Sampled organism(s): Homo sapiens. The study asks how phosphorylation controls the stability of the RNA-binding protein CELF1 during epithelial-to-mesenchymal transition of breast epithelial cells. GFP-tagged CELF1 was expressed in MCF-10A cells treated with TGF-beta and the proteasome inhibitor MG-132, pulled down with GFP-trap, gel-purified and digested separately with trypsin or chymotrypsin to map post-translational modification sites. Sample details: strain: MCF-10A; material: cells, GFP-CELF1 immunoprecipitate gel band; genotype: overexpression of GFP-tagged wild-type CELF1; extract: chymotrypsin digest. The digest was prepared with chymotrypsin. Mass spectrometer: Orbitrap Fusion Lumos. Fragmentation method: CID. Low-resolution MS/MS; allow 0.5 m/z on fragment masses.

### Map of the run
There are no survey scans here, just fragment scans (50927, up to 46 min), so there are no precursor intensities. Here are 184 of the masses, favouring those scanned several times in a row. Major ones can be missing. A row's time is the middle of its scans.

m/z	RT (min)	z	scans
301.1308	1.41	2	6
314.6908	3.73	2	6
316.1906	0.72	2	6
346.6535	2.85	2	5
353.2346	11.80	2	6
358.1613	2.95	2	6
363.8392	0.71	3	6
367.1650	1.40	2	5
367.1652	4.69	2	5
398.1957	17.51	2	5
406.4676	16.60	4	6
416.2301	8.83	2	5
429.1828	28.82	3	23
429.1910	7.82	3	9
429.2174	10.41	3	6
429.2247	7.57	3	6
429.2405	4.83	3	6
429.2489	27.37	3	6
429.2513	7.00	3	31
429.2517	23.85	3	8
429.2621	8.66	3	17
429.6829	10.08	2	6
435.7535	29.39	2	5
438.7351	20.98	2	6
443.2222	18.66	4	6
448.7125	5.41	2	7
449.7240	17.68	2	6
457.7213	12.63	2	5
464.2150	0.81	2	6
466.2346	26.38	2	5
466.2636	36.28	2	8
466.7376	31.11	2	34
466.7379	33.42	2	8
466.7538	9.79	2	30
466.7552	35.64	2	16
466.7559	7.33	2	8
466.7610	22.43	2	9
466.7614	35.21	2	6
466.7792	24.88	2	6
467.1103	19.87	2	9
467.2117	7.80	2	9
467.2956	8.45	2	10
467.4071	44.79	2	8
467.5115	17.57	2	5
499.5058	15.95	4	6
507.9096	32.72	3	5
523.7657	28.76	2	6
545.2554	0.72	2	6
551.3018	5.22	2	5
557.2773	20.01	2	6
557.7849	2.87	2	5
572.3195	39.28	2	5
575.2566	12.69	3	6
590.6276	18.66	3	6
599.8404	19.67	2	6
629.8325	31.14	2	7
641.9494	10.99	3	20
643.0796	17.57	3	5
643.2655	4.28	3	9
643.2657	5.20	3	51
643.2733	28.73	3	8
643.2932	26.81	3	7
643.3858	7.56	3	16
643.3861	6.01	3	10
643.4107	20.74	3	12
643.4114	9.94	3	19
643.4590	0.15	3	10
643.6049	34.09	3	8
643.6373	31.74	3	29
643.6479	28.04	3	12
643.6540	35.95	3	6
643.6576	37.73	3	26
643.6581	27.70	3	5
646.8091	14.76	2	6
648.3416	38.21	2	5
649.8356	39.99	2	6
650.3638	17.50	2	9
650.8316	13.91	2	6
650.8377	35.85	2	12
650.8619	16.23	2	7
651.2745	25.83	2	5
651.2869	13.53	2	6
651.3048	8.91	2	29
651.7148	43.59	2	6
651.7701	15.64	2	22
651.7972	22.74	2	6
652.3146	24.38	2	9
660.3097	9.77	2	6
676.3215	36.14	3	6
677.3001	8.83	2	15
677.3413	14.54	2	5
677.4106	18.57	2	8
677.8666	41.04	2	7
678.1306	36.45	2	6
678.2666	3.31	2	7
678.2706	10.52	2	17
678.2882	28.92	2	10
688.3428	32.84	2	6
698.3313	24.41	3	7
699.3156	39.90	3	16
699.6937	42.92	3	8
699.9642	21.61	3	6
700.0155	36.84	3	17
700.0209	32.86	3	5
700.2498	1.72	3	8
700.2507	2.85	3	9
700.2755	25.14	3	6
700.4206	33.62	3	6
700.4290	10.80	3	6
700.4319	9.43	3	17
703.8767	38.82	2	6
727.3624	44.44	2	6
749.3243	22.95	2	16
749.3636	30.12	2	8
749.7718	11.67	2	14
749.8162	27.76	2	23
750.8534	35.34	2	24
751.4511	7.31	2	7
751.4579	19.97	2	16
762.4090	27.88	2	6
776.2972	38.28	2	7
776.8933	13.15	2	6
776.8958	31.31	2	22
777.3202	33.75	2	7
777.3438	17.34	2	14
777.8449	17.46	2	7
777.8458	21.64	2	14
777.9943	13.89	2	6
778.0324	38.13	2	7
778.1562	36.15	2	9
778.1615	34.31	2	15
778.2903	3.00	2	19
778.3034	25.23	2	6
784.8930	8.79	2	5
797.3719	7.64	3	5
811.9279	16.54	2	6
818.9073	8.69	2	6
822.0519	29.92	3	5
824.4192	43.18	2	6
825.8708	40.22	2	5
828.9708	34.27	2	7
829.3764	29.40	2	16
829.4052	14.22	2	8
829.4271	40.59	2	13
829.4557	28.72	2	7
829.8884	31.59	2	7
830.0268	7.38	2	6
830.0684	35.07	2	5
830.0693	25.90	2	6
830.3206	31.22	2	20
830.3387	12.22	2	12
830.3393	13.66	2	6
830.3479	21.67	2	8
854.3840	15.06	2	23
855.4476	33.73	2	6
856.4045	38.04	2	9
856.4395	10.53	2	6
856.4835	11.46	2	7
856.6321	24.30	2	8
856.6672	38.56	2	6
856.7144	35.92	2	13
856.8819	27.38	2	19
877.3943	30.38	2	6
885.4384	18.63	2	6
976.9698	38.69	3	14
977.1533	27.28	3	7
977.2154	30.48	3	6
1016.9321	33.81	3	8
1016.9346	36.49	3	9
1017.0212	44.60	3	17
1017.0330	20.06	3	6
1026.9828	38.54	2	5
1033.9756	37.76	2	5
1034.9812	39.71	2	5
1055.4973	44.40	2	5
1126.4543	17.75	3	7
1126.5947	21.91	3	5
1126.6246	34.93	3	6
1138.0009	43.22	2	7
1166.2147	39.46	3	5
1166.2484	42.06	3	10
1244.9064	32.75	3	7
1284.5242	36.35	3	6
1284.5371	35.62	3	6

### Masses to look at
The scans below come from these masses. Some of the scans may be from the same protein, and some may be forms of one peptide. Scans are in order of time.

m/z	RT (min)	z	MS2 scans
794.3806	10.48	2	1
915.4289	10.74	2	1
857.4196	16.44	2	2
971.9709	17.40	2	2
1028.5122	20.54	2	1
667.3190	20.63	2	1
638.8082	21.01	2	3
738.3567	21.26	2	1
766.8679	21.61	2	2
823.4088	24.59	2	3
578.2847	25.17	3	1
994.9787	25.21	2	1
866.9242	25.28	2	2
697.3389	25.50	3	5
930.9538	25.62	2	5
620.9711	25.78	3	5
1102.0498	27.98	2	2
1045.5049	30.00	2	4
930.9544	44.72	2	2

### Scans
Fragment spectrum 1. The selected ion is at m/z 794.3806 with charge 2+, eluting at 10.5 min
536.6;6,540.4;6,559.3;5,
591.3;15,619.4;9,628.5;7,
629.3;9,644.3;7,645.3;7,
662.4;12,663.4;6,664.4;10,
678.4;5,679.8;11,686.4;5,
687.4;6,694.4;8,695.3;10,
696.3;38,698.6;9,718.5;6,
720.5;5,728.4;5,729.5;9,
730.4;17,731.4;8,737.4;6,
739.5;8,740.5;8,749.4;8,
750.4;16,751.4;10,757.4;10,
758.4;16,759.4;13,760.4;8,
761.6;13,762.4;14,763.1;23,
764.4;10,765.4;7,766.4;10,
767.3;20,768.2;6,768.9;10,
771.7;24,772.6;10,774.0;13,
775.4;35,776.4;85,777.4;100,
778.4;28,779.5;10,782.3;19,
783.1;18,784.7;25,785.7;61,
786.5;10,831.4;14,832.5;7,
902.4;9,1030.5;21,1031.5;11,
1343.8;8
Interpreted peaks: precursor-H2O^2 785.7 | y(11) 1030.5 | y(8) 831.4 | y(14)^2 679.8 | y(11)+i 1031.5 | b(8) 757.4 | y(9) 902.4 | b(14) 1343.8 | b(8)-H2O 739.5 | y(8)+i 832.5 | y(6) 687.4 | b(5)-H2O 540.4 | y(5) 559.3 | b(7) 686.4
Candidate sequences:
1) TQQSIGAAGSQKEGPE | very high
Source protein: CUGBP Elav-like family member 1 (CELF1, Q92879)

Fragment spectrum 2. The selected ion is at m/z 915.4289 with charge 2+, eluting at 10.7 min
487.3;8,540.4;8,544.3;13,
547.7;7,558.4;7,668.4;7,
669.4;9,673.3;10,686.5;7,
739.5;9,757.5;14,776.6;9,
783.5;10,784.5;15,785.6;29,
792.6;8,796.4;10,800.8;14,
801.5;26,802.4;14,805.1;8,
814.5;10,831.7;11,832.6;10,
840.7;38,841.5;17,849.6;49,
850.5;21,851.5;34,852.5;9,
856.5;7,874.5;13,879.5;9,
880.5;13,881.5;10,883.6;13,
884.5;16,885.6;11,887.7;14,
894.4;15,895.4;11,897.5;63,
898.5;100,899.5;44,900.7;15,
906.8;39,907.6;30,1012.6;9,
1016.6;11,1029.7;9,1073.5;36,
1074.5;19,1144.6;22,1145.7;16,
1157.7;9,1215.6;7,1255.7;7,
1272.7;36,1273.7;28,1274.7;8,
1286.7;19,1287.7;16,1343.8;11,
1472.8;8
Against scan 1, the neutral mass is about 242.10 Da heavier. The peaks in common include that scan's b(7), b(8) and b(14). Shifted by that mass: that scan's y(5) to 801.5 (y(8) here), y(8) to 1073.5 (y(11) here), y(9) to 1144.6 (y(12) here), y(11) to 1272.7 (y(14) here).
Interpreted peaks: b(18)^2 849.6 | precursor-H2O^2 906.8 | y(11) 1073.5 | y(14) 1272.7 | b(16)^2 785.6 | y(14)+i 1273.7 | y(8) 801.5 | y(12) 1144.6 | y(11)+i 1074.5 | b(13) 1286.7 | b(10)-NH3 884.5 | y(12)+i 1145.7 | b(13)+i 1287.7 | b(8) 757.5 | y(8)+i 802.4 | y(6) 544.3 | b(14) 1343.8 | b(10)-NH3+i 885.6 | y(10) 1016.6 | b(9) 814.5 | b(9)-H2O 796.4 | y(7) 673.3 | y(8)-H2O 783.5 | b(8)-H2O 739.5 | b(12) 1157.7 | b(11)-NH3 1012.6 | b(7)-NH3 669.4 | b(11) 1029.7 | y(16) 1472.8 | b(5)-H2O 540.4 | y(5) 487.3 | b(5) 558.4 | b(7) 686.5 | b(7)-H2O 668.4 | y(13) 1215.6 | y(14)-NH3 1255.7
Candidate sequences:
1) TQQSIGAAGSQKEGPEGAN | very high
Source protein: CUGBP Elav-like family member 1 (CELF1, Q92879)

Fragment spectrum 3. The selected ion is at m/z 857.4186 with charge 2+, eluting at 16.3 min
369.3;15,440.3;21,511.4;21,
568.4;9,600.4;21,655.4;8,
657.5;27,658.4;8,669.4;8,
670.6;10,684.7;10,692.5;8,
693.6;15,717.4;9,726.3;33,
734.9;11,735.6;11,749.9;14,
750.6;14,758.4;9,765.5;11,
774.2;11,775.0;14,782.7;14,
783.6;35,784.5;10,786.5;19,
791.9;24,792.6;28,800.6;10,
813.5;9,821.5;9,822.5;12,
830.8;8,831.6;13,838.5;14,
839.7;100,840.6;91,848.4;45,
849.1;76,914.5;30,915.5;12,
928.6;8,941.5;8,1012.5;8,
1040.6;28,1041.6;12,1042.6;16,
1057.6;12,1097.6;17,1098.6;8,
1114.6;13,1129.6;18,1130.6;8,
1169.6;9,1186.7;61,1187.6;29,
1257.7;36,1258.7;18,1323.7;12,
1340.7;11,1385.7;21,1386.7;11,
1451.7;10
Interpreted peaks: y(12) 1186.7 | precursor-H2O^2 848.4 | y(13) 1257.7 | y(9) 914.5 | y(12)+i 1187.6 | b(11)-NH3 1040.6 | y(7) 657.5 | y(6) 600.4 | b(6)-NH3 511.4 | y(15) 1385.7 | b(5)-NH3 440.3 | y(8) 786.5 | y(13)+i 1258.7 | y(11) 1129.6 | b(12)-NH3 1097.6 | y(10) 1042.6 | b(4)-NH3 369.3 | y(15)^2 693.6 | y(16)^2 749.9 | b(12) 1114.6 | b(11)-NH3+i 1041.6 | b(11) 1057.6 | y(9)+i 915.5 | b(14)-NH3 1323.7 | y(15)+i 1386.7 | b(14) 1340.7 | b(16)-NH3 1451.7 | b(9) 800.6 | y(12)-NH3 1169.6 | b(7)-NH3 568.4 | y(7)+i 658.4 | b(12)-NH3+i 1098.6 | b(10) 928.6 | y(11)+i 1130.6 | b(8)-NH3 655.4
Candidate sequences:
1) QSIGAAGSQKEGPEGANL | very high
Source protein: CUGBP Elav-like family member 1 (CELF1, Q92879)

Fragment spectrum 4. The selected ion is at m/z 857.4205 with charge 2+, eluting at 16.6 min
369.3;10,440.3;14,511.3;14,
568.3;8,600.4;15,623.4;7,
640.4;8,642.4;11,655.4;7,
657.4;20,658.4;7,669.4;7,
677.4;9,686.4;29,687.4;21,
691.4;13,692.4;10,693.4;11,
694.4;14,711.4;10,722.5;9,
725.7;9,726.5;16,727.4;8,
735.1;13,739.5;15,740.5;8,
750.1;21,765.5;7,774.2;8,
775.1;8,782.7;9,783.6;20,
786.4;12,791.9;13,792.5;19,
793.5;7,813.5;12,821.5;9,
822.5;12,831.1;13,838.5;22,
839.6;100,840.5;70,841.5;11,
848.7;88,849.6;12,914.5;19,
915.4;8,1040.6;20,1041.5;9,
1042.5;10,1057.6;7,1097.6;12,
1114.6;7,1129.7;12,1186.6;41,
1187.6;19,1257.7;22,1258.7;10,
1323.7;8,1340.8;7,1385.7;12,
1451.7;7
Same precursor as scan 3 and at about the same time. Shared peaks include scan 3's y(9), y(10), y(11), y(12), y(13), y(15), y(15)^2 and y(16)^2.
Interpreted peaks: precursor-H2O^2 848.7 | y(12) 1186.6 | y(13) 1257.7 | y(16)^2 750.1 | y(7) 657.4 | b(11)-NH3 1040.6 | y(12)+i 1187.6 | y(9) 914.5 | y(6) 600.4 | b(6)-NH3 511.3 | b(5)-NH3 440.3 | b(17)^2 791.9 | b(16)^2 735.1 | y(8) 786.4 | y(15) 1385.7 | b(12)-NH3 1097.6 | y(11) 1129.7 | y(15)^2 693.4 | b(4)-NH3 369.3 | y(10) 1042.5 | y(13)+i 1258.7 | b(11)-NH3+i 1041.5 | y(7)-NH3 640.4 | b(14)-NH3 1323.7 | y(9)+i 915.4 | b(7)-NH3 568.3 | b(12) 1114.6 | b(16)-NH3 1451.7 | b(11) 1057.6 | b(8)-NH3 655.4 | b(14) 1340.8 | y(7)+i 658.4
Candidate sequences:
1) QSIGAAGSQKEGPEGANL | very high
Source protein: CUGBP Elav-like family member 1 (CELF1, Q92879)

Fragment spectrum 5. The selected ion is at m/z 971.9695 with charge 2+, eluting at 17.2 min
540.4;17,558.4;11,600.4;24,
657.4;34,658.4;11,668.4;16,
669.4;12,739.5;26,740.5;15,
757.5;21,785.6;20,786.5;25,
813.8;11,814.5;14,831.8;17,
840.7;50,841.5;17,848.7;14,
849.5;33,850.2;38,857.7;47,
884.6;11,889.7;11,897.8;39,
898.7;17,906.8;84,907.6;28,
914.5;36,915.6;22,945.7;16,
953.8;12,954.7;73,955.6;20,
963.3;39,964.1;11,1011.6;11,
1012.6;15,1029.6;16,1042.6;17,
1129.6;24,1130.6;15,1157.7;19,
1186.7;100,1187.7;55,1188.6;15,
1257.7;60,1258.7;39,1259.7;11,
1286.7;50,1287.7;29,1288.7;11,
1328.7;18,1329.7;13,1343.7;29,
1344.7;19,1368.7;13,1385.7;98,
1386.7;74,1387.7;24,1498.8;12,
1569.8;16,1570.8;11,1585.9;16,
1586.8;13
Relative to scan 2, the neutral mass is about 113.08 Da heavier. Recurring here: that scan's b(8), b(9), b(11), b(12), b(13), b(14), b(16)^2 and b(18)^2. Moved by the same mass: that scan's y(5) to 600.4 (y(6) here), y(6) to 657.4 (y(7) here), y(7) to 786.5 (y(8) here), y(8) to 914.5 (y(9) here), y(10) to 1129.6 (y(11) here).
Interpreted peaks: y(12) 1186.7 | y(15) 1385.7 | b(19)^2 906.8 | y(15)+i 1386.7 | y(13) 1257.7 | y(12)+i 1187.7 | b(13) 1286.7 | y(18)^2 857.7 | y(13)+i 1258.7 | precursor-H2O^2 963.3 | y(9) 914.5 | y(7) 657.4 | b(18)^2 849.5 | b(13)+i 1287.7 | b(14) 1343.7 | b(8)-H2O 739.5 | y(8) 786.5 | y(6) 600.4 | y(11) 1129.6 | y(9)+i 915.6 | b(8) 757.5 | b(16)^2 785.6 | b(12) 1157.7 | b(14)+i 1344.7 | y(14) 1328.7 | b(5)-H2O 540.4 | y(10) 1042.6 | b(11) 1029.6 | y(17) 1585.9 | b(7)-H2O 668.4 | b(16) 1569.8 | b(11)-NH3 1012.6 | y(11)+i 1130.6 | b(9) 814.5 | y(14)+i 1329.7 | y(17)+i 1586.8 | y(15)-NH3 1368.7 | y(16) 1498.8 | b(5) 558.4 | b(16)+i 1570.8 | b(10)-NH3 884.6 | b(11)-H2O 1011.6
Candidate sequences:
1) TQQSIGAAGSQKEGPEGANL | very high
Source protein: CUGBP Elav-like family member 1 (CELF1, Q92879)

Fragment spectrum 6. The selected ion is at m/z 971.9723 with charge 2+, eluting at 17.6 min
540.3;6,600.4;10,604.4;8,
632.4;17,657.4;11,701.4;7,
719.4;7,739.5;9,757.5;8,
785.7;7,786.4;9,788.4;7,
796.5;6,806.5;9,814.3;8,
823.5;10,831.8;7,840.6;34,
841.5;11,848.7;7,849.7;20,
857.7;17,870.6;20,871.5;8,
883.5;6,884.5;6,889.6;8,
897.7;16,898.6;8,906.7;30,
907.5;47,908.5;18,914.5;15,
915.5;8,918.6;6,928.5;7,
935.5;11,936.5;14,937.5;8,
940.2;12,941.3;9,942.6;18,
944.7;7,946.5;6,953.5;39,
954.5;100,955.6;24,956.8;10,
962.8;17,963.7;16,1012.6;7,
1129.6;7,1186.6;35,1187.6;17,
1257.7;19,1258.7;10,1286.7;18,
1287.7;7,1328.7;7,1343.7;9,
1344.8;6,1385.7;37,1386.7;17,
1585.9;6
Same precursor as scan 5 and at about the same time. The peaks in common include scan 5's y(9), y(11), y(12), y(13), y(14), y(15), y(17) and y(18)^2.
Interpreted peaks: y(15) 1385.7 | y(12) 1186.6 | b(18)-H2O^2 840.6 | b(19)^2 906.7 | b(18)^2 849.7 | y(13) 1257.7 | b(13) 1286.7 | y(15)+i 1386.7 | y(12)+i 1187.6 | y(18)^2 857.7 | y(9) 914.5 | y(7) 657.4 | y(13)+i 1258.7 | y(6) 600.4 | b(8)-H2O 739.5 | y(8) 786.4 | b(14) 1343.7 | b(8) 757.5 | y(9)+i 915.5 | y(11) 1129.6 | b(13)+i 1287.7 | b(11)-NH3 1012.6 | y(14) 1328.7 | b(5)-H2O 540.3 | b(14)+i 1344.8 | b(10)-H2O 883.5 | y(17) 1585.9 | b(9)-H2O 796.5
Candidate sequences:
1) TQQSIGAAGSQKEGPEGANL | very high
Source protein: CUGBP Elav-like family member 1 (CELF1, Q92879)

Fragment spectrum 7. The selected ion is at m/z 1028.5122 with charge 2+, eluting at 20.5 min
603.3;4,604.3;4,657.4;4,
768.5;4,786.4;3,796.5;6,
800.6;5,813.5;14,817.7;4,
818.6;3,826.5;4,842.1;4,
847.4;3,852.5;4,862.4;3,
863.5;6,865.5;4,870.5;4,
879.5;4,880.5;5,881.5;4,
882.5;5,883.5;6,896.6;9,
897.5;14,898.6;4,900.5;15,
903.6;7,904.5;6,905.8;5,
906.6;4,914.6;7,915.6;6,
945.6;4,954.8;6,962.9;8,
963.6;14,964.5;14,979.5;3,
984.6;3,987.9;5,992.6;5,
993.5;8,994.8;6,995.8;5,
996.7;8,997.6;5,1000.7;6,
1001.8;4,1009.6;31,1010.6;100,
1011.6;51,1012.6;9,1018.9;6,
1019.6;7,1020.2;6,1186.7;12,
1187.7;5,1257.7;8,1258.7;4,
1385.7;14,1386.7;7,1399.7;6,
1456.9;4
Compared with scan 6, this peptide measures about 113.08 Da heavier. The peaks in common include scan 6's y(7), y(8), y(9), y(12), y(13) and y(15). Shifted by that mass: that scan's b(8) to 870.5 (b(9) here), b(13) to 1399.7 (b(14) here), b(14) to 1456.9 (b(15) here).
Interpreted peaks: y(9)-NH3 897.5 | y(15) 1385.7 | y(12) 1186.7 | y(9)-H2O 896.6 | y(13) 1257.7 | y(9) 914.6 | y(15)+i 1386.7 | b(14) 1399.7 | y(12)+i 1187.7 | b(9)-H2O 852.5 | b(9) 870.5 | y(13)+i 1258.7 | y(7) 657.4 | y(9)-NH3+i 898.6 | b(15) 1456.9 | y(8) 786.4
Candidate sequences:
1) LTQQSIGAAGSQKEGPEGANL | very high
Source protein: CUGBP Elav-like family member 1 (CELF1, Q92879)

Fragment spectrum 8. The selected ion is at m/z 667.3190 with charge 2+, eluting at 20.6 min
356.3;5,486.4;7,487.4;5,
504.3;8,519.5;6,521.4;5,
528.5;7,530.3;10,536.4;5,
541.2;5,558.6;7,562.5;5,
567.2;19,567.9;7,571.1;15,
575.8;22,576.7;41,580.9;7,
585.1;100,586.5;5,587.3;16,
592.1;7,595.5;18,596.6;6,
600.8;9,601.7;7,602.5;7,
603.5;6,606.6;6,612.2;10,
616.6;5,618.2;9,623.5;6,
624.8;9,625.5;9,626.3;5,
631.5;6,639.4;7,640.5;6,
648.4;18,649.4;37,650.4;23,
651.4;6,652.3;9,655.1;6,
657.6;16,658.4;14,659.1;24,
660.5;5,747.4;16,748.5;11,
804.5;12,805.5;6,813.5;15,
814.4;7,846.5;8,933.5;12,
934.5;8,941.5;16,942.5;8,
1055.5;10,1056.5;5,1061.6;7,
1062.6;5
Interpreted peaks: b(12)^2 585.1 | y(6) 650.4 | y(11)^2 595.5 | y(7) 747.4 | b(10) 941.5 | b(6) 587.3 | b(8) 813.5 | precursor-H2O^2 658.4 | y(9) 933.5 | y(8) 804.5 | b(11) 1055.5 | b(5) 530.3 | y(9)+i 934.5 | b(10)+i 942.5 | y(5)-NH3 504.3 | y(10) 1061.6 | b(8)+i 814.4 | y(8)+i 805.5 | y(6)+i 651.4 | y(5) 521.4 | b(11)+i 1056.5 | y(10)+i 1062.6
Candidate sequences:
1) GSQKEGPEGANLF | very high
Source protein: CUGBP Elav-like family member 1 (CELF1, Q92879) (or a close relative)

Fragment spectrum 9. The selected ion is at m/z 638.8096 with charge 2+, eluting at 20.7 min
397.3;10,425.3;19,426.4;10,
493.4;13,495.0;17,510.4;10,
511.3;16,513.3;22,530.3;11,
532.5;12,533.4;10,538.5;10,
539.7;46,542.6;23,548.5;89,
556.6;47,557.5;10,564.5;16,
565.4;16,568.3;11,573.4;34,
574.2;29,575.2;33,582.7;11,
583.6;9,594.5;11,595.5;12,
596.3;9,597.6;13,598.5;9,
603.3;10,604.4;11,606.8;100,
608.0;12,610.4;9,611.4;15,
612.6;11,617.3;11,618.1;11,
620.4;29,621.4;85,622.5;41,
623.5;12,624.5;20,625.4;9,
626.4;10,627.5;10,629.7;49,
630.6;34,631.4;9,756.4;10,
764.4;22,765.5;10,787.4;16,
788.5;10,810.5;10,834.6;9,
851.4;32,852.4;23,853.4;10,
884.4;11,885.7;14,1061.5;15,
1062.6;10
Against scan 8, the neutral mass is about 57.02 Da lighter. Recurring here: that scan's y(10) and y(11)^2. Shifted by that mass, divided by the ion's charge: scan 8's b(6) to 530.3 (b(5) here), b(8) to 756.4 (b(7) here), b(10) to 884.4 (b(9) here), b(12)^2 to 556.6 (b(11)^2 here).
Interpreted peaks: precursor-H2O^2 629.7 | b(11)^2 556.6 | b(5)-NH3 513.3 | y(10) 1061.5 | y(11)^2 595.5 | b(5) 530.3 | b(9) 884.4 | y(10)+i 1062.6 | b(7) 756.4
Candidate sequences:
1) SQKEGPEGANLF | moderate
Source protein: CUGBP Elav-like family member 1 (CELF1, Q92879) (or a close relative), if the peptide is right

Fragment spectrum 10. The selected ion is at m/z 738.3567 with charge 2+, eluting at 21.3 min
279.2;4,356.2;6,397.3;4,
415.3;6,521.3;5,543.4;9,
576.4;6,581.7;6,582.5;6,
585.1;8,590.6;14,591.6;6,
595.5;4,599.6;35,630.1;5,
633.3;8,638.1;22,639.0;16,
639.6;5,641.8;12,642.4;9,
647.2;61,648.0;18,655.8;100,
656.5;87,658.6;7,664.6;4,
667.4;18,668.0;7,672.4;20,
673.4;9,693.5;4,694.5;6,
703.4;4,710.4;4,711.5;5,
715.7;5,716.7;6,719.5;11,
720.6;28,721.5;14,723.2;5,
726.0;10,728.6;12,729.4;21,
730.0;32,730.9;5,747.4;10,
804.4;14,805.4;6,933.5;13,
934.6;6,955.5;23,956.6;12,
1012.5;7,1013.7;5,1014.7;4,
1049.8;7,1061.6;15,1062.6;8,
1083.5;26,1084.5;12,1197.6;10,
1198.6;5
Against scan 8, the neutral mass is about 142.08 Da heavier. Recurring here: scan 8's y(5), y(7), y(8), y(9), y(10) and y(11)^2. Moved by the same mass, divided by the ion's charge: scan 8's b(5) to 672.4 (b(7) here), b(8) to 955.5 (b(10) here), b(10) to 1083.5 (b(12) here), b(11) to 1197.6 (b(13) here), b(12)^2 to 655.8 (b(14)^2 here).
Interpreted peaks: b(14)^2 655.8 | b(13)^2 599.6 | b(12) 1083.5 | b(10) 955.5 | b(7) 672.4 | y(13)^2 667.4 | y(10) 1061.6 | y(8) 804.4 | y(9) 933.5 | b(12)+i 1084.5 | b(10)+i 956.6 | y(7) 747.4 | b(13) 1197.6 | b(6) 543.4 | b(7)+i 673.4 | y(6)-NH3 633.3 | y(10)+i 1062.6 | b(11) 1012.5 | b(5) 415.3 | y(9)+i 934.6 | y(8)+i 805.4 | b(13)+i 1198.6 | b(8)-H2O 711.5 | y(5) 521.3 | b(5)-H2O 397.3 | y(2) 279.2 | y(11)^2 595.5
Candidate sequences:
1) AAGSQKEGPEGANLF | very high
Source protein: CUGBP Elav-like family member 1 (CELF1, Q92879) (or a close relative)

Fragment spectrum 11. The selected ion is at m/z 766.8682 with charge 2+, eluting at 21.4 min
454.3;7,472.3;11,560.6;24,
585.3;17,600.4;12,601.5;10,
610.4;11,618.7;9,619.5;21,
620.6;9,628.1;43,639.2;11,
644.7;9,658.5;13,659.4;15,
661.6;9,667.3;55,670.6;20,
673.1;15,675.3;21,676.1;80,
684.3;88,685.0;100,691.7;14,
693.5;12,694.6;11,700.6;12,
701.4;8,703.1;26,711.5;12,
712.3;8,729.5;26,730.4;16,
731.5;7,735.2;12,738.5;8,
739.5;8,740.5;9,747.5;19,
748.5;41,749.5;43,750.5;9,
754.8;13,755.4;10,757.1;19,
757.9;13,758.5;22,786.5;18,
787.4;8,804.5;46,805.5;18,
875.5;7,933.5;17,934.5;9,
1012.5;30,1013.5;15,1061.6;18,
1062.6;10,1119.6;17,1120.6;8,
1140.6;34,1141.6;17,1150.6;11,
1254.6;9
Relative to scan 10, this peptide measures about 57.02 Da heavier. The peaks in common include scan 10's y(7), y(8), y(9), y(10) and y(13)^2. Moved by the same mass: that scan's b(5) to 472.3 (b(6) here), b(6) to 600.4 (b(7) here), b(7) to 729.5 (b(8) here), b(10) to 1012.5 (b(11) here), b(12) to 1140.6 (b(13) here).
Interpreted peaks: b(15)^2 684.3 | y(13)^2 667.3 | y(8) 804.5 | b(14)^2 628.1 | b(13) 1140.6 | b(11) 1012.5 | b(8) 729.5 | y(14)^2 703.1 | y(7) 747.5 | b(9) 786.5 | y(10) 1061.6 | y(8)+i 805.5 | y(9) 933.5 | b(13)+i 1141.6 | b(11)+i 1013.5 | precursor-H2O^2 757.9 | b(8)-H2O 711.5 | b(7) 600.4 | b(6) 472.3 | y(10)+i 1062.6 | b(14) 1254.6 | y(9)+i 934.5 | y(15)^2 738.5 | b(6)-H2O 454.3
Candidate sequences:
1) GAAGSQKEGPEGANLF | very high
Source protein: CUGBP Elav-like family member 1 (CELF1, Q92879)

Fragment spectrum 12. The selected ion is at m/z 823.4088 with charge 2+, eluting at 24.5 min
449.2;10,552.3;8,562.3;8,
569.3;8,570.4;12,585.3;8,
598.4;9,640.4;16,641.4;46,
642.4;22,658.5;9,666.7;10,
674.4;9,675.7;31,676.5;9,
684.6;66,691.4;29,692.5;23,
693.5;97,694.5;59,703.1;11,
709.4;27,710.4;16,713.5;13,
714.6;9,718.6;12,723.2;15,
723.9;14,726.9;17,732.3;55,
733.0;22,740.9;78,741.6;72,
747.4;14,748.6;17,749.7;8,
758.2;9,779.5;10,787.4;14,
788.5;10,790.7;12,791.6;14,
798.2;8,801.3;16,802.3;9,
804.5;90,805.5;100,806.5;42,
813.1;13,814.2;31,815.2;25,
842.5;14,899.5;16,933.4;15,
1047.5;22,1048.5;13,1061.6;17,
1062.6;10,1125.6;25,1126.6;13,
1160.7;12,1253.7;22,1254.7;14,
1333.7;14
Against scan 11, the neutral mass is about 113.08 Da heavier. The peaks in common include that scan's y(7), y(8), y(9), y(10) and y(14)^2. Moved by the same mass: that scan's b(6) to 585.3 (b(7) here), b(7) to 713.5 (b(8) here), b(8) to 842.5 (b(9) here), b(9) to 899.5 (b(10) here), b(11) to 1125.6 (b(12) here).
Interpreted peaks: y(8) 804.5 | b(16)^2 740.9 | b(15)^2 684.6 | precursor-H2O^2 814.2 | b(12) 1125.6 | b(14) 1253.7 | y(10) 1061.6 | b(10) 899.5 | y(9) 933.4 | y(13) 1333.7 | y(7) 747.4 | y(8)-NH3 787.4 | b(14)+i 1254.7 | b(9) 842.5 | b(12)+i 1126.6 | b(8) 713.5 | y(14)^2 703.1 | y(10)+i 1062.6 | b(7) 585.3
Candidate sequences:
1) IGAAGSQKEGPEGANLF | very high
Source protein: CUGBP Elav-like family member 1 (CELF1, Q92879)

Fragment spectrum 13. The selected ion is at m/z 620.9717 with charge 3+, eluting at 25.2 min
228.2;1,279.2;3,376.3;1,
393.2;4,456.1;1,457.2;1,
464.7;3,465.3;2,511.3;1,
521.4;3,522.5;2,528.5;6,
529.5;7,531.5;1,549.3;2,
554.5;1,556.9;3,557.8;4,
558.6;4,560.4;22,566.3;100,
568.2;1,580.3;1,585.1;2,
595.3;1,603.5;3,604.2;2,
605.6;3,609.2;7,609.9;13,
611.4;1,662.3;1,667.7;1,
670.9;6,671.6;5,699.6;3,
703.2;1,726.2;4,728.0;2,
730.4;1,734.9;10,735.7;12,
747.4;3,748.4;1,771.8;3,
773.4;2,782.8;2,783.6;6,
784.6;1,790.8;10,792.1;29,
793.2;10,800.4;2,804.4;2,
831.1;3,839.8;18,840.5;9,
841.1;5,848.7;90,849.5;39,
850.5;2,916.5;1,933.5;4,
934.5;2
Against scan 4, the neutral mass is about 147.07 Da heavier. Recurring here: that scan's b(16)^2 and b(17)^2. Shifted by that mass: that scan's y(6) to 747.4 (y(7) here), y(7) to 804.4 (y(8) here), y(8) to 933.5 (y(9) here).
Interpreted peaks: b(18)^2 848.7 | b(17)^2 792.1 | b(18)-H2O^2 839.8 | b(16)^2 734.9 | b(11)^2 529.5 | b(6) 528.5 | b(14)^2 670.9 | b(12)^2 557.8 | y(3) 393.2 | y(9) 933.5 | y(7) 747.4 | y(5) 521.4 | b(15)^2 699.6 | y(2) 279.2 | b(9) 800.4 | y(8) 804.4 | y(9)+i 934.5 | y(7)+i 748.4
Candidate sequences:
1) QSIGAAGSQKEGPEGANLF | very high
Source protein: CUGBP Elav-like family member 1 (CELF1, Q92879)

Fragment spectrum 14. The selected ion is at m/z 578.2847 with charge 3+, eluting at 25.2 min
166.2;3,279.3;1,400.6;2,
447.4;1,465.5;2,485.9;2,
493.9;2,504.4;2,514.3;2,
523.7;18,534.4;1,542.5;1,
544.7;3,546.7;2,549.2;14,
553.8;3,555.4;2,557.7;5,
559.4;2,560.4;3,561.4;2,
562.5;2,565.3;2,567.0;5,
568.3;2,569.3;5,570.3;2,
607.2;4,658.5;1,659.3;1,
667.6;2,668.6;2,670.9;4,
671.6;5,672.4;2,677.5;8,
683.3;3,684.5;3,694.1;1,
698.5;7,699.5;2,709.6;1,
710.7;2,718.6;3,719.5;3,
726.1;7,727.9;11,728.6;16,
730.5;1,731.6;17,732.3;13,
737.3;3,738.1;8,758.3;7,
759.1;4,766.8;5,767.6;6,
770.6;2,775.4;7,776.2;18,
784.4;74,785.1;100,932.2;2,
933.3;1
Against scan 13, this peptide measures about 128.06 Da lighter. Shifted by that mass, divided by the ion's charge: that scan's b(11)^2 to 465.5 (b(10)^2 here), b(16)^2 to 670.9 (b(15)^2 here), b(17)^2 to 727.9 (b(16)^2 here), b(18)^2 to 784.4 (b(17)^2 here).
Interpreted peaks: b(17)^2 784.4 | b(17)-NH3^2 776.2 | b(16)^2 727.9 | y(15)^2 738.1 | y(16)^2 766.8 | b(15)^2 670.9 | y(1) 166.2 | b(10)^2 465.5 | y(13)^2 667.6
Candidate sequences:
1) SIGAAGSQKEGPEGANLF | very high
Source protein: CUGBP Elav-like family member 1 (CELF1, Q92879)

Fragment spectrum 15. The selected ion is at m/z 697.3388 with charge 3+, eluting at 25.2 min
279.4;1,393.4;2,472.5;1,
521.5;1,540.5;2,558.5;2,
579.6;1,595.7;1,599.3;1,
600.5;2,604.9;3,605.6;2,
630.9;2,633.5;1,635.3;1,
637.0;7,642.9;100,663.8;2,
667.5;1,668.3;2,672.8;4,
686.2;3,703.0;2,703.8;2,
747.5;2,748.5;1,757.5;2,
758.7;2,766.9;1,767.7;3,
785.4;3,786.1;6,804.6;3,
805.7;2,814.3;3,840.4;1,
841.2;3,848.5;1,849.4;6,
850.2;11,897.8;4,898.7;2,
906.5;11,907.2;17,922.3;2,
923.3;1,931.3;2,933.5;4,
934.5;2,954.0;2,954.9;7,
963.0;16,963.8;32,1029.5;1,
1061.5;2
Against scan 6, this peptide measures about 147.06 Da heavier. Shared peaks include scan 6's b(18)^2 and b(19)^2. Moved by the same mass: that scan's y(6) to 747.5 (y(7) here), y(7) to 804.6 (y(8) here), y(8) to 933.5 (y(9) here).
Interpreted peaks: b(20)^2 963.0 | b(19)^2 906.5 | b(18)^2 849.4 | y(9) 933.5 | y(8) 804.6 | b(16)^2 785.4 | y(7) 747.5 | b(5) 558.5 | b(20)-H2O^2 954.0 | y(9)+i 934.5 | y(8)+i 805.7 | y(7)+i 748.5
Candidate sequences:
1) TQQSIGAAGSQKEGPEGANLF | very high
Source protein: CUGBP Elav-like family member 1 (CELF1, Q92879)

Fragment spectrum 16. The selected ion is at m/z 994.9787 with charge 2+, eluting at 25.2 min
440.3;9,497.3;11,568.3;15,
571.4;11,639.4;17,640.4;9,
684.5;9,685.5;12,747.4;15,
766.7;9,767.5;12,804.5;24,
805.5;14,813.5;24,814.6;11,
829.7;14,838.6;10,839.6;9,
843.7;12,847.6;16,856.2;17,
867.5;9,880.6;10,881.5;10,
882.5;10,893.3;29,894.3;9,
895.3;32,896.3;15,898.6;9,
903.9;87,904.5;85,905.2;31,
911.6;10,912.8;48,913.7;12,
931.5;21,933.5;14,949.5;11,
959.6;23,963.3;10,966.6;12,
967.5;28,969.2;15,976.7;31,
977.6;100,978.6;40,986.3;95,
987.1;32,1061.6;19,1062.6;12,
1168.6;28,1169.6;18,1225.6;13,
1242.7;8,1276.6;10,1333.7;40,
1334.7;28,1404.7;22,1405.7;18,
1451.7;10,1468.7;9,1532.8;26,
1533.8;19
Compared with scan 15, this peptide measures about 101.05 Da lighter. Recurring here: that scan's y(7), y(8) and y(9). Shifted by that mass, divided by the ion's charge: that scan's b(20)^2 to 912.8 (b(19)^2 here).
Interpreted peaks: precursor-H2O^2 986.3 | b(19)^2 912.8 | y(13) 1333.7 | y(13)+i 1334.7 | b(12)-NH3 1168.6 | y(16) 1532.8 | y(8) 804.5 | y(14) 1404.7 | y(16)+i 1533.8 | y(10) 1061.6 | b(12)-NH3+i 1169.6 | y(14)+i 1405.7 | b(7)-NH3 639.4 | b(6)-NH3 568.3 | y(7) 747.4 | y(8)+i 805.5 | y(9) 933.5 | b(13)-NH3 1225.6 | y(10)+i 1062.6 | a(8) 685.5 | b(5)-NH3 497.3 | b(15)-NH3 1451.7 | y(12) 1276.6 | b(4)-NH3 440.3 | b(15) 1468.7 | b(7)-NH3+i 640.4 | b(13) 1242.7
Candidate sequences:
1) QQSIGAAGSQKEGPEGANLF | very high
Source protein: CUGBP Elav-like family member 1 (CELF1, Q92879)

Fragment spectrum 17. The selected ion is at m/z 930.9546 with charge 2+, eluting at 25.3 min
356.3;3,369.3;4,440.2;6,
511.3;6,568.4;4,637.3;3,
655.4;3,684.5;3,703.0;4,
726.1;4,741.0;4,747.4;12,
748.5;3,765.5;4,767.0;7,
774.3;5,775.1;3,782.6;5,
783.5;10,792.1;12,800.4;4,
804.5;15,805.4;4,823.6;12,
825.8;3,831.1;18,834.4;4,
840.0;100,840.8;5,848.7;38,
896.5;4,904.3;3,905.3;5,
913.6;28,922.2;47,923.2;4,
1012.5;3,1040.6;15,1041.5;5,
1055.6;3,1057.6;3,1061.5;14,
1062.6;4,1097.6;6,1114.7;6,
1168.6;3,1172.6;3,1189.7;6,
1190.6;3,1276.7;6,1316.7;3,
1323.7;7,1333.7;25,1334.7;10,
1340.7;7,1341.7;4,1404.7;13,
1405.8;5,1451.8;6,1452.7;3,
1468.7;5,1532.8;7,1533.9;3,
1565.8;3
The same neutral mass as scan 13, at another charge and at about the same time. Shared peaks include that scan's b(9), b(17)^2, b(18)^2, y(7) and y(8).
Interpreted peaks: precursor-H2O^2 922.2 | b(18)^2 848.7 | y(13) 1333.7 | y(8) 804.5 | b(11)-NH3 1040.6 | y(10) 1061.5 | y(14) 1404.7 | b(17)^2 792.1 | y(17)^2 823.6 | y(7) 747.4 | y(13)+i 1334.7 | b(14)-NH3 1323.7 | y(16)^2 767.0 | b(14) 1340.7 | y(16) 1532.8 | b(12)-NH3 1097.6 | b(16)-NH3 1451.8 | b(5)-NH3 440.2 | b(6)-NH3 511.3 | y(12) 1276.7 | y(11) 1189.7 | b(12) 1114.7 | b(16) 1468.7 | y(14)+i 1405.8 | b(11)-NH3+i 1041.5 | b(7)-NH3 568.4 | y(8)+i 805.4 | b(9) 800.4 | y(14)^2 703.0 | y(10)+i 1062.6 | b(14)+i 1341.7 | b(4)-NH3 369.3 | b(8)-NH3 655.4 | b(17)-NH3 1565.8 | y(16)+i 1533.9 | b(11) 1057.6 | y(11)-NH3 1172.6 | b(16)-NH3+i 1452.7 | y(13)-NH3 1316.7 | y(7)+i 748.5 | y(11)+i 1190.6
Candidate sequences:
1) QSIGAAGSQKEGPEGANLF | very high
Source protein: CUGBP Elav-like family member 1 (CELF1, Q92879)

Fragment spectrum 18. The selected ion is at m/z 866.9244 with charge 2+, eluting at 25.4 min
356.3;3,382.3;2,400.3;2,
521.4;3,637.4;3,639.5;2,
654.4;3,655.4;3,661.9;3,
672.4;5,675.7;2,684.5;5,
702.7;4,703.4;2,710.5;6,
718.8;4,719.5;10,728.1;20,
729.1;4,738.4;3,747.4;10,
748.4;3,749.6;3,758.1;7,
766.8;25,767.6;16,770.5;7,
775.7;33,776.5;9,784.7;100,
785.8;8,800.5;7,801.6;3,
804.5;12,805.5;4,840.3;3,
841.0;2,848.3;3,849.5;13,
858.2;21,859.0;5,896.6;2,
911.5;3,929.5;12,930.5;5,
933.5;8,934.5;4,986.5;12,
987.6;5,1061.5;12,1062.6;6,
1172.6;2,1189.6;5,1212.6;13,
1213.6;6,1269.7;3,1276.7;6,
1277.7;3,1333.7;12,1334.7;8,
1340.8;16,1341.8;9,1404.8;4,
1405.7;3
The same neutral mass as scan 14, at another charge and at about the same time. The peaks in common include scan 14's b(16)^2, b(17)^2, y(15)^2 and y(16)^2.
Interpreted peaks: b(17)^2 784.7 | b(17)-H2O^2 775.7 | y(16)^2 766.8 | precursor-H2O^2 858.2 | b(16)^2 728.1 | b(15) 1340.8 | b(13) 1212.6 | y(13) 1333.7 | b(10) 929.5 | y(10) 1061.5 | y(8) 804.5 | b(11) 986.5 | y(7) 747.4 | b(15)+i 1341.8 | y(13)+i 1334.7 | y(9) 933.5 | b(9) 800.5 | y(12) 1276.7 | b(13)+i 1213.6 | y(10)+i 1062.6 | y(11) 1189.6 | b(10)+i 930.5 | b(8) 672.4 | b(11)+i 987.6 | y(9)+i 934.5 | y(14) 1404.8 | y(8)+i 805.5 | b(14) 1269.7 | y(7)+i 748.4 | b(8)-H2O 654.4 | y(14)+i 1405.7 | y(15)^2 738.4 | b(9)+i 801.6 | y(12)+i 1277.7 | y(5) 521.4 | b(10)-H2O 911.5 | y(11)-NH3 1172.6 | b(5) 400.3 | b(5)-H2O 382.3
Candidate sequences:
1) SIGAAGSQKEGPEGANLF | very high
Source protein: CUGBP Elav-like family member 1 (CELF1, Q92879)

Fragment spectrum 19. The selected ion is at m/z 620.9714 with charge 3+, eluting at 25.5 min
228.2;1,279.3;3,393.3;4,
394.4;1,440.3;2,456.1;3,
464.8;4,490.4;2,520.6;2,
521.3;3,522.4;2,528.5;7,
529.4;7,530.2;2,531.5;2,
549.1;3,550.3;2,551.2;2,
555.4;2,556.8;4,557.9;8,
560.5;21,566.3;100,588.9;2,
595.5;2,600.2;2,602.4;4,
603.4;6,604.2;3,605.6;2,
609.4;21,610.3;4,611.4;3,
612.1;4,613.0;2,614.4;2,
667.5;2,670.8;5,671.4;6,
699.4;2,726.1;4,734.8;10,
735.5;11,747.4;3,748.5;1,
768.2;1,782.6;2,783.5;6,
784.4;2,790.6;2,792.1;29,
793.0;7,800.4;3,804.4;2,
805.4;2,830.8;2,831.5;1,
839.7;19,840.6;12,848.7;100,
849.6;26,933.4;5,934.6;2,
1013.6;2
Same precursor as scan 13 and at about the same time. The peaks in common include that scan's b(17)^2, b(18)^2, y(2), y(3), y(5), y(7), y(8) and y(9).
Interpreted peaks: b(18)^2 848.7 | b(17)^2 792.1 | b(18)-H2O^2 839.7 | b(16)^2 734.8 | b(12)^2 557.9 | b(11)^2 529.4 | b(6) 528.5 | y(9) 933.4 | b(10)^2 464.8 | y(3) 393.3 | b(9) 800.4 | y(5) 521.3 | y(7) 747.4 | y(2) 279.3 | b(5)-NH3 440.3 | y(8) 804.4 | y(9)+i 934.6 | y(7)+i 748.5 | y(3)+i 394.4
Candidate sequences:
1) QSIGAAGSQKEGPEGANLF | very high
Source protein: CUGBP Elav-like family member 1 (CELF1, Q92879)

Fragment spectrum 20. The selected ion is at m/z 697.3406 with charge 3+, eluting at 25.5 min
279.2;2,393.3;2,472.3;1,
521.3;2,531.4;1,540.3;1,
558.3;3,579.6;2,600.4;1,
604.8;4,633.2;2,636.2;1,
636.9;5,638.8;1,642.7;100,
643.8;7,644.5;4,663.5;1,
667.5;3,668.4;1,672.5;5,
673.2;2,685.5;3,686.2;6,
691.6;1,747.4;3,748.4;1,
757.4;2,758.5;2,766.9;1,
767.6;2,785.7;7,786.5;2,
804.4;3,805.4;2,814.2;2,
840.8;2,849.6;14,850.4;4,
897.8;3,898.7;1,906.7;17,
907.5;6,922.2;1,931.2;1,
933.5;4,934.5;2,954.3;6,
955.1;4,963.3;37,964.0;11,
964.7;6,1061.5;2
The same precursor as scan 15 and at about the same time. Recurring here: scan 15's b(5), b(18)^2, b(19)^2, b(20)^2, y(7), y(8) and y(9).
Interpreted peaks: b(20)^2 963.3 | b(19)^2 906.7 | b(18)^2 849.6 | b(7) 686.2 | b(14)^2 672.5 | y(9) 933.5 | y(13)^2 667.5 | b(5) 558.3 | y(7) 747.4 | y(8) 804.4 | y(3) 393.3 | y(8)+i 805.4 | y(9)+i 934.5 | y(10) 1061.5 | y(7)+i 748.4
Candidate sequences:
1) TQQSIGAAGSQKEGPEGANLF | very high
Source protein: CUGBP Elav-like family member 1 (CELF1, Q92879)

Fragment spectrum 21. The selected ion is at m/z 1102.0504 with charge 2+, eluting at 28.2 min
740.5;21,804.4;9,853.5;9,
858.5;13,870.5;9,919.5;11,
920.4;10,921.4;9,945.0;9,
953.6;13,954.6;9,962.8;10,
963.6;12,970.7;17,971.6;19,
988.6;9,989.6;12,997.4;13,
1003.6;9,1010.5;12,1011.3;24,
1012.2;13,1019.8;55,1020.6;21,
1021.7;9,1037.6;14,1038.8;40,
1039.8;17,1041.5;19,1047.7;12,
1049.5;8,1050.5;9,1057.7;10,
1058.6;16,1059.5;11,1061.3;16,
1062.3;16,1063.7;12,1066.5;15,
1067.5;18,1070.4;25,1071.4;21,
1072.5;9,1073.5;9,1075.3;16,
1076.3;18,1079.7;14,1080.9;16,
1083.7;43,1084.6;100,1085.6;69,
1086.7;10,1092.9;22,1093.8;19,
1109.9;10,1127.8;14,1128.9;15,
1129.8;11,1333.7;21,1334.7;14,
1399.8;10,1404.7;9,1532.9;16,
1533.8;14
Relative to scan 7, this peptide measures about 147.08 Da heavier. Recurring here: scan 7's b(9) and b(14). Moved by the same mass: scan 7's y(7) to 804.4 (y(8) here), y(12) to 1333.7 (y(13) here), y(13) to 1404.7 (y(14) here), y(15) to 1532.9 (y(16) here).
Interpreted peaks: b(21)^2 1019.8 | y(13) 1333.7 | y(16) 1532.9 | y(13)+i 1334.7 | y(16)+i 1533.8 | b(14) 1399.8 | y(14) 1404.7 | b(9)-NH3 853.5 | b(9) 870.5 | y(8) 804.4
Candidate sequences:
1) LTQQSIGAAGSQKEGPEGANLF | high
Source protein: CUGBP Elav-like family member 1 (CELF1, Q92879)

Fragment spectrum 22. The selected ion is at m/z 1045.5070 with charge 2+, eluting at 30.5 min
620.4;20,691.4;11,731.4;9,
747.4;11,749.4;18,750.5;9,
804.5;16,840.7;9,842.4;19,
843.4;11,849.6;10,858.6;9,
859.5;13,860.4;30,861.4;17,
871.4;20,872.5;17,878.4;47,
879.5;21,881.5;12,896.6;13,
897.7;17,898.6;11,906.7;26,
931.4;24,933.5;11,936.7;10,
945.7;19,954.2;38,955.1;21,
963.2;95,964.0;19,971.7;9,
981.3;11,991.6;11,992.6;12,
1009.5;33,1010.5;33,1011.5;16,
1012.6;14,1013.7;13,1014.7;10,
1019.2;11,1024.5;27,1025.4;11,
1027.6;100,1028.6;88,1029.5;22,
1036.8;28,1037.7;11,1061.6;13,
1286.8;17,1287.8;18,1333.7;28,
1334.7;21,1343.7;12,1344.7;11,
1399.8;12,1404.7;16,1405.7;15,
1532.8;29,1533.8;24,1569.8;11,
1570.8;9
The same neutral mass as scan 20, in a different charge state, but 5 min later. Shared peaks include that scan's b(20)^2, y(7), y(8), y(9) and y(10).
Interpreted peaks: b(20)^2 963.2 | y(16) 1532.8 | precursor-H2O^2 1036.8 | y(13) 1333.7 | y(16)+i 1533.8 | y(13)+i 1334.7 | b(13)+i 1287.8 | b(13) 1286.8 | y(14) 1404.7 | y(8) 804.5 | y(14)+i 1405.7 | y(10) 1061.6 | b(14) 1343.7 | y(7) 747.4 | y(9) 933.5 | b(16) 1569.8 | b(14)+i 1344.7 | b(16)+i 1570.8
Candidate sequences:
1) TQQSIGAAGSQKEGPEGANLF | very high
Source protein: CUGBP Elav-like family member 1 (CELF1, Q92879)

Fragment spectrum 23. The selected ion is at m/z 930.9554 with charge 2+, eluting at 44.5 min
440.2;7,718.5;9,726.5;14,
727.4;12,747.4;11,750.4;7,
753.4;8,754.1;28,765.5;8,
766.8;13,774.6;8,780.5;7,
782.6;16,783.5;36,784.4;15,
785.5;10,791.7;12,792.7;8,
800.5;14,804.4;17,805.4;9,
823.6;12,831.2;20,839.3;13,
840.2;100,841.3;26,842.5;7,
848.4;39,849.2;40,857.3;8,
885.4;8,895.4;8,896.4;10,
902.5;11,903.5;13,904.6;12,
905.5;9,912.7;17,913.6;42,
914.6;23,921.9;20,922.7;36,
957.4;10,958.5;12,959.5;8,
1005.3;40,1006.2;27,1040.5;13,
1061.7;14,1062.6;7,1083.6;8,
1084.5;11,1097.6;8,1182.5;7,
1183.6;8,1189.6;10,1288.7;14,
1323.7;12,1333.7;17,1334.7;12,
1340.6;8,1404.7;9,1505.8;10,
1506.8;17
The same precursor as scan 17, but 19 min later. Recurring here: that scan's b(18)^2, y(7), y(8), y(10), y(11), y(13), y(14) and y(17)^2.
Interpreted peaks: b(18)^2 848.4 | precursor-H2O^2 921.9 | y(13) 1333.7 | y(8) 804.4 | b(9) 800.5 | y(10) 1061.7 | b(11)-NH3 1040.5 | y(17)^2 823.6 | y(13)+i 1334.7 | b(14)-NH3 1323.7 | y(7) 747.4 | y(11) 1189.6 | y(14) 1404.7 | y(8)+i 805.4 | b(14) 1340.6 | b(12)-NH3 1097.6 | y(10)+i 1062.6 | b(5)-NH3 440.2
Candidate sequences:
1) QSIGAAGSQKEGPEGANLF | very high
Source protein: CUGBP Elav-like family member 1 (CELF1, Q92879)

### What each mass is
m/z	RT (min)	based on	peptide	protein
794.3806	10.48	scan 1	TQQSIGAAGSQKEGPE	CELF1
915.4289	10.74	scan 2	TQQSIGAAGSQKEGPEGAN	CELF1
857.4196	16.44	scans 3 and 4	QSIGAAGSQKEGPEGANL	CELF1
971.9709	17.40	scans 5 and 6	TQQSIGAAGSQKEGPEGANL	CELF1
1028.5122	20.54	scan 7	LTQQSIGAAGSQKEGPEGANL	CELF1
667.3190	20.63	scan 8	GSQKEGPEGANLF	CELF1 (or a close relative)
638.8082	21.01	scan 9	SQKEGPEGANLF (uncertain)	CELF1 (or a close relative), if the peptide is right
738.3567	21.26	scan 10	AAGSQKEGPEGANLF	CELF1 (or a close relative)
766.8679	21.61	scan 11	GAAGSQKEGPEGANLF	CELF1
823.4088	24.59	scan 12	IGAAGSQKEGPEGANLF	CELF1
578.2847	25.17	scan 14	SIGAAGSQKEGPEGANLF	CELF1
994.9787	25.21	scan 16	QQSIGAAGSQKEGPEGANLF	CELF1
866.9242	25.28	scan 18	SIGAAGSQKEGPEGANLF	CELF1
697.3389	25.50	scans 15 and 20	TQQSIGAAGSQKEGPEGANLF	CELF1
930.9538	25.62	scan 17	QSIGAAGSQKEGPEGANLF	CELF1
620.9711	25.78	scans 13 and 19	QSIGAAGSQKEGPEGANLF	CELF1
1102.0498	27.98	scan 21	LTQQSIGAAGSQKEGPEGANLF	CELF1
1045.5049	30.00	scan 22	TQQSIGAAGSQKEGPEGANLF	CELF1
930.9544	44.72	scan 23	QSIGAAGSQKEGPEGANLF	CELF1

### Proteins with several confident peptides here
- Scans 1, 2, 3, 4, 5, 6, 7, 8, 10, 11, 12, 13, 14, 15, 16, 17, 18, 19, 20, 21, 22 and 23: 14 peptides of CUGBP Elav-like family member 1 (CELF1, Q92879). These scans cover residues 383-404 of its 486 residues. 2 of the peptides could also come from a close relative. Scan 9 may belong here too.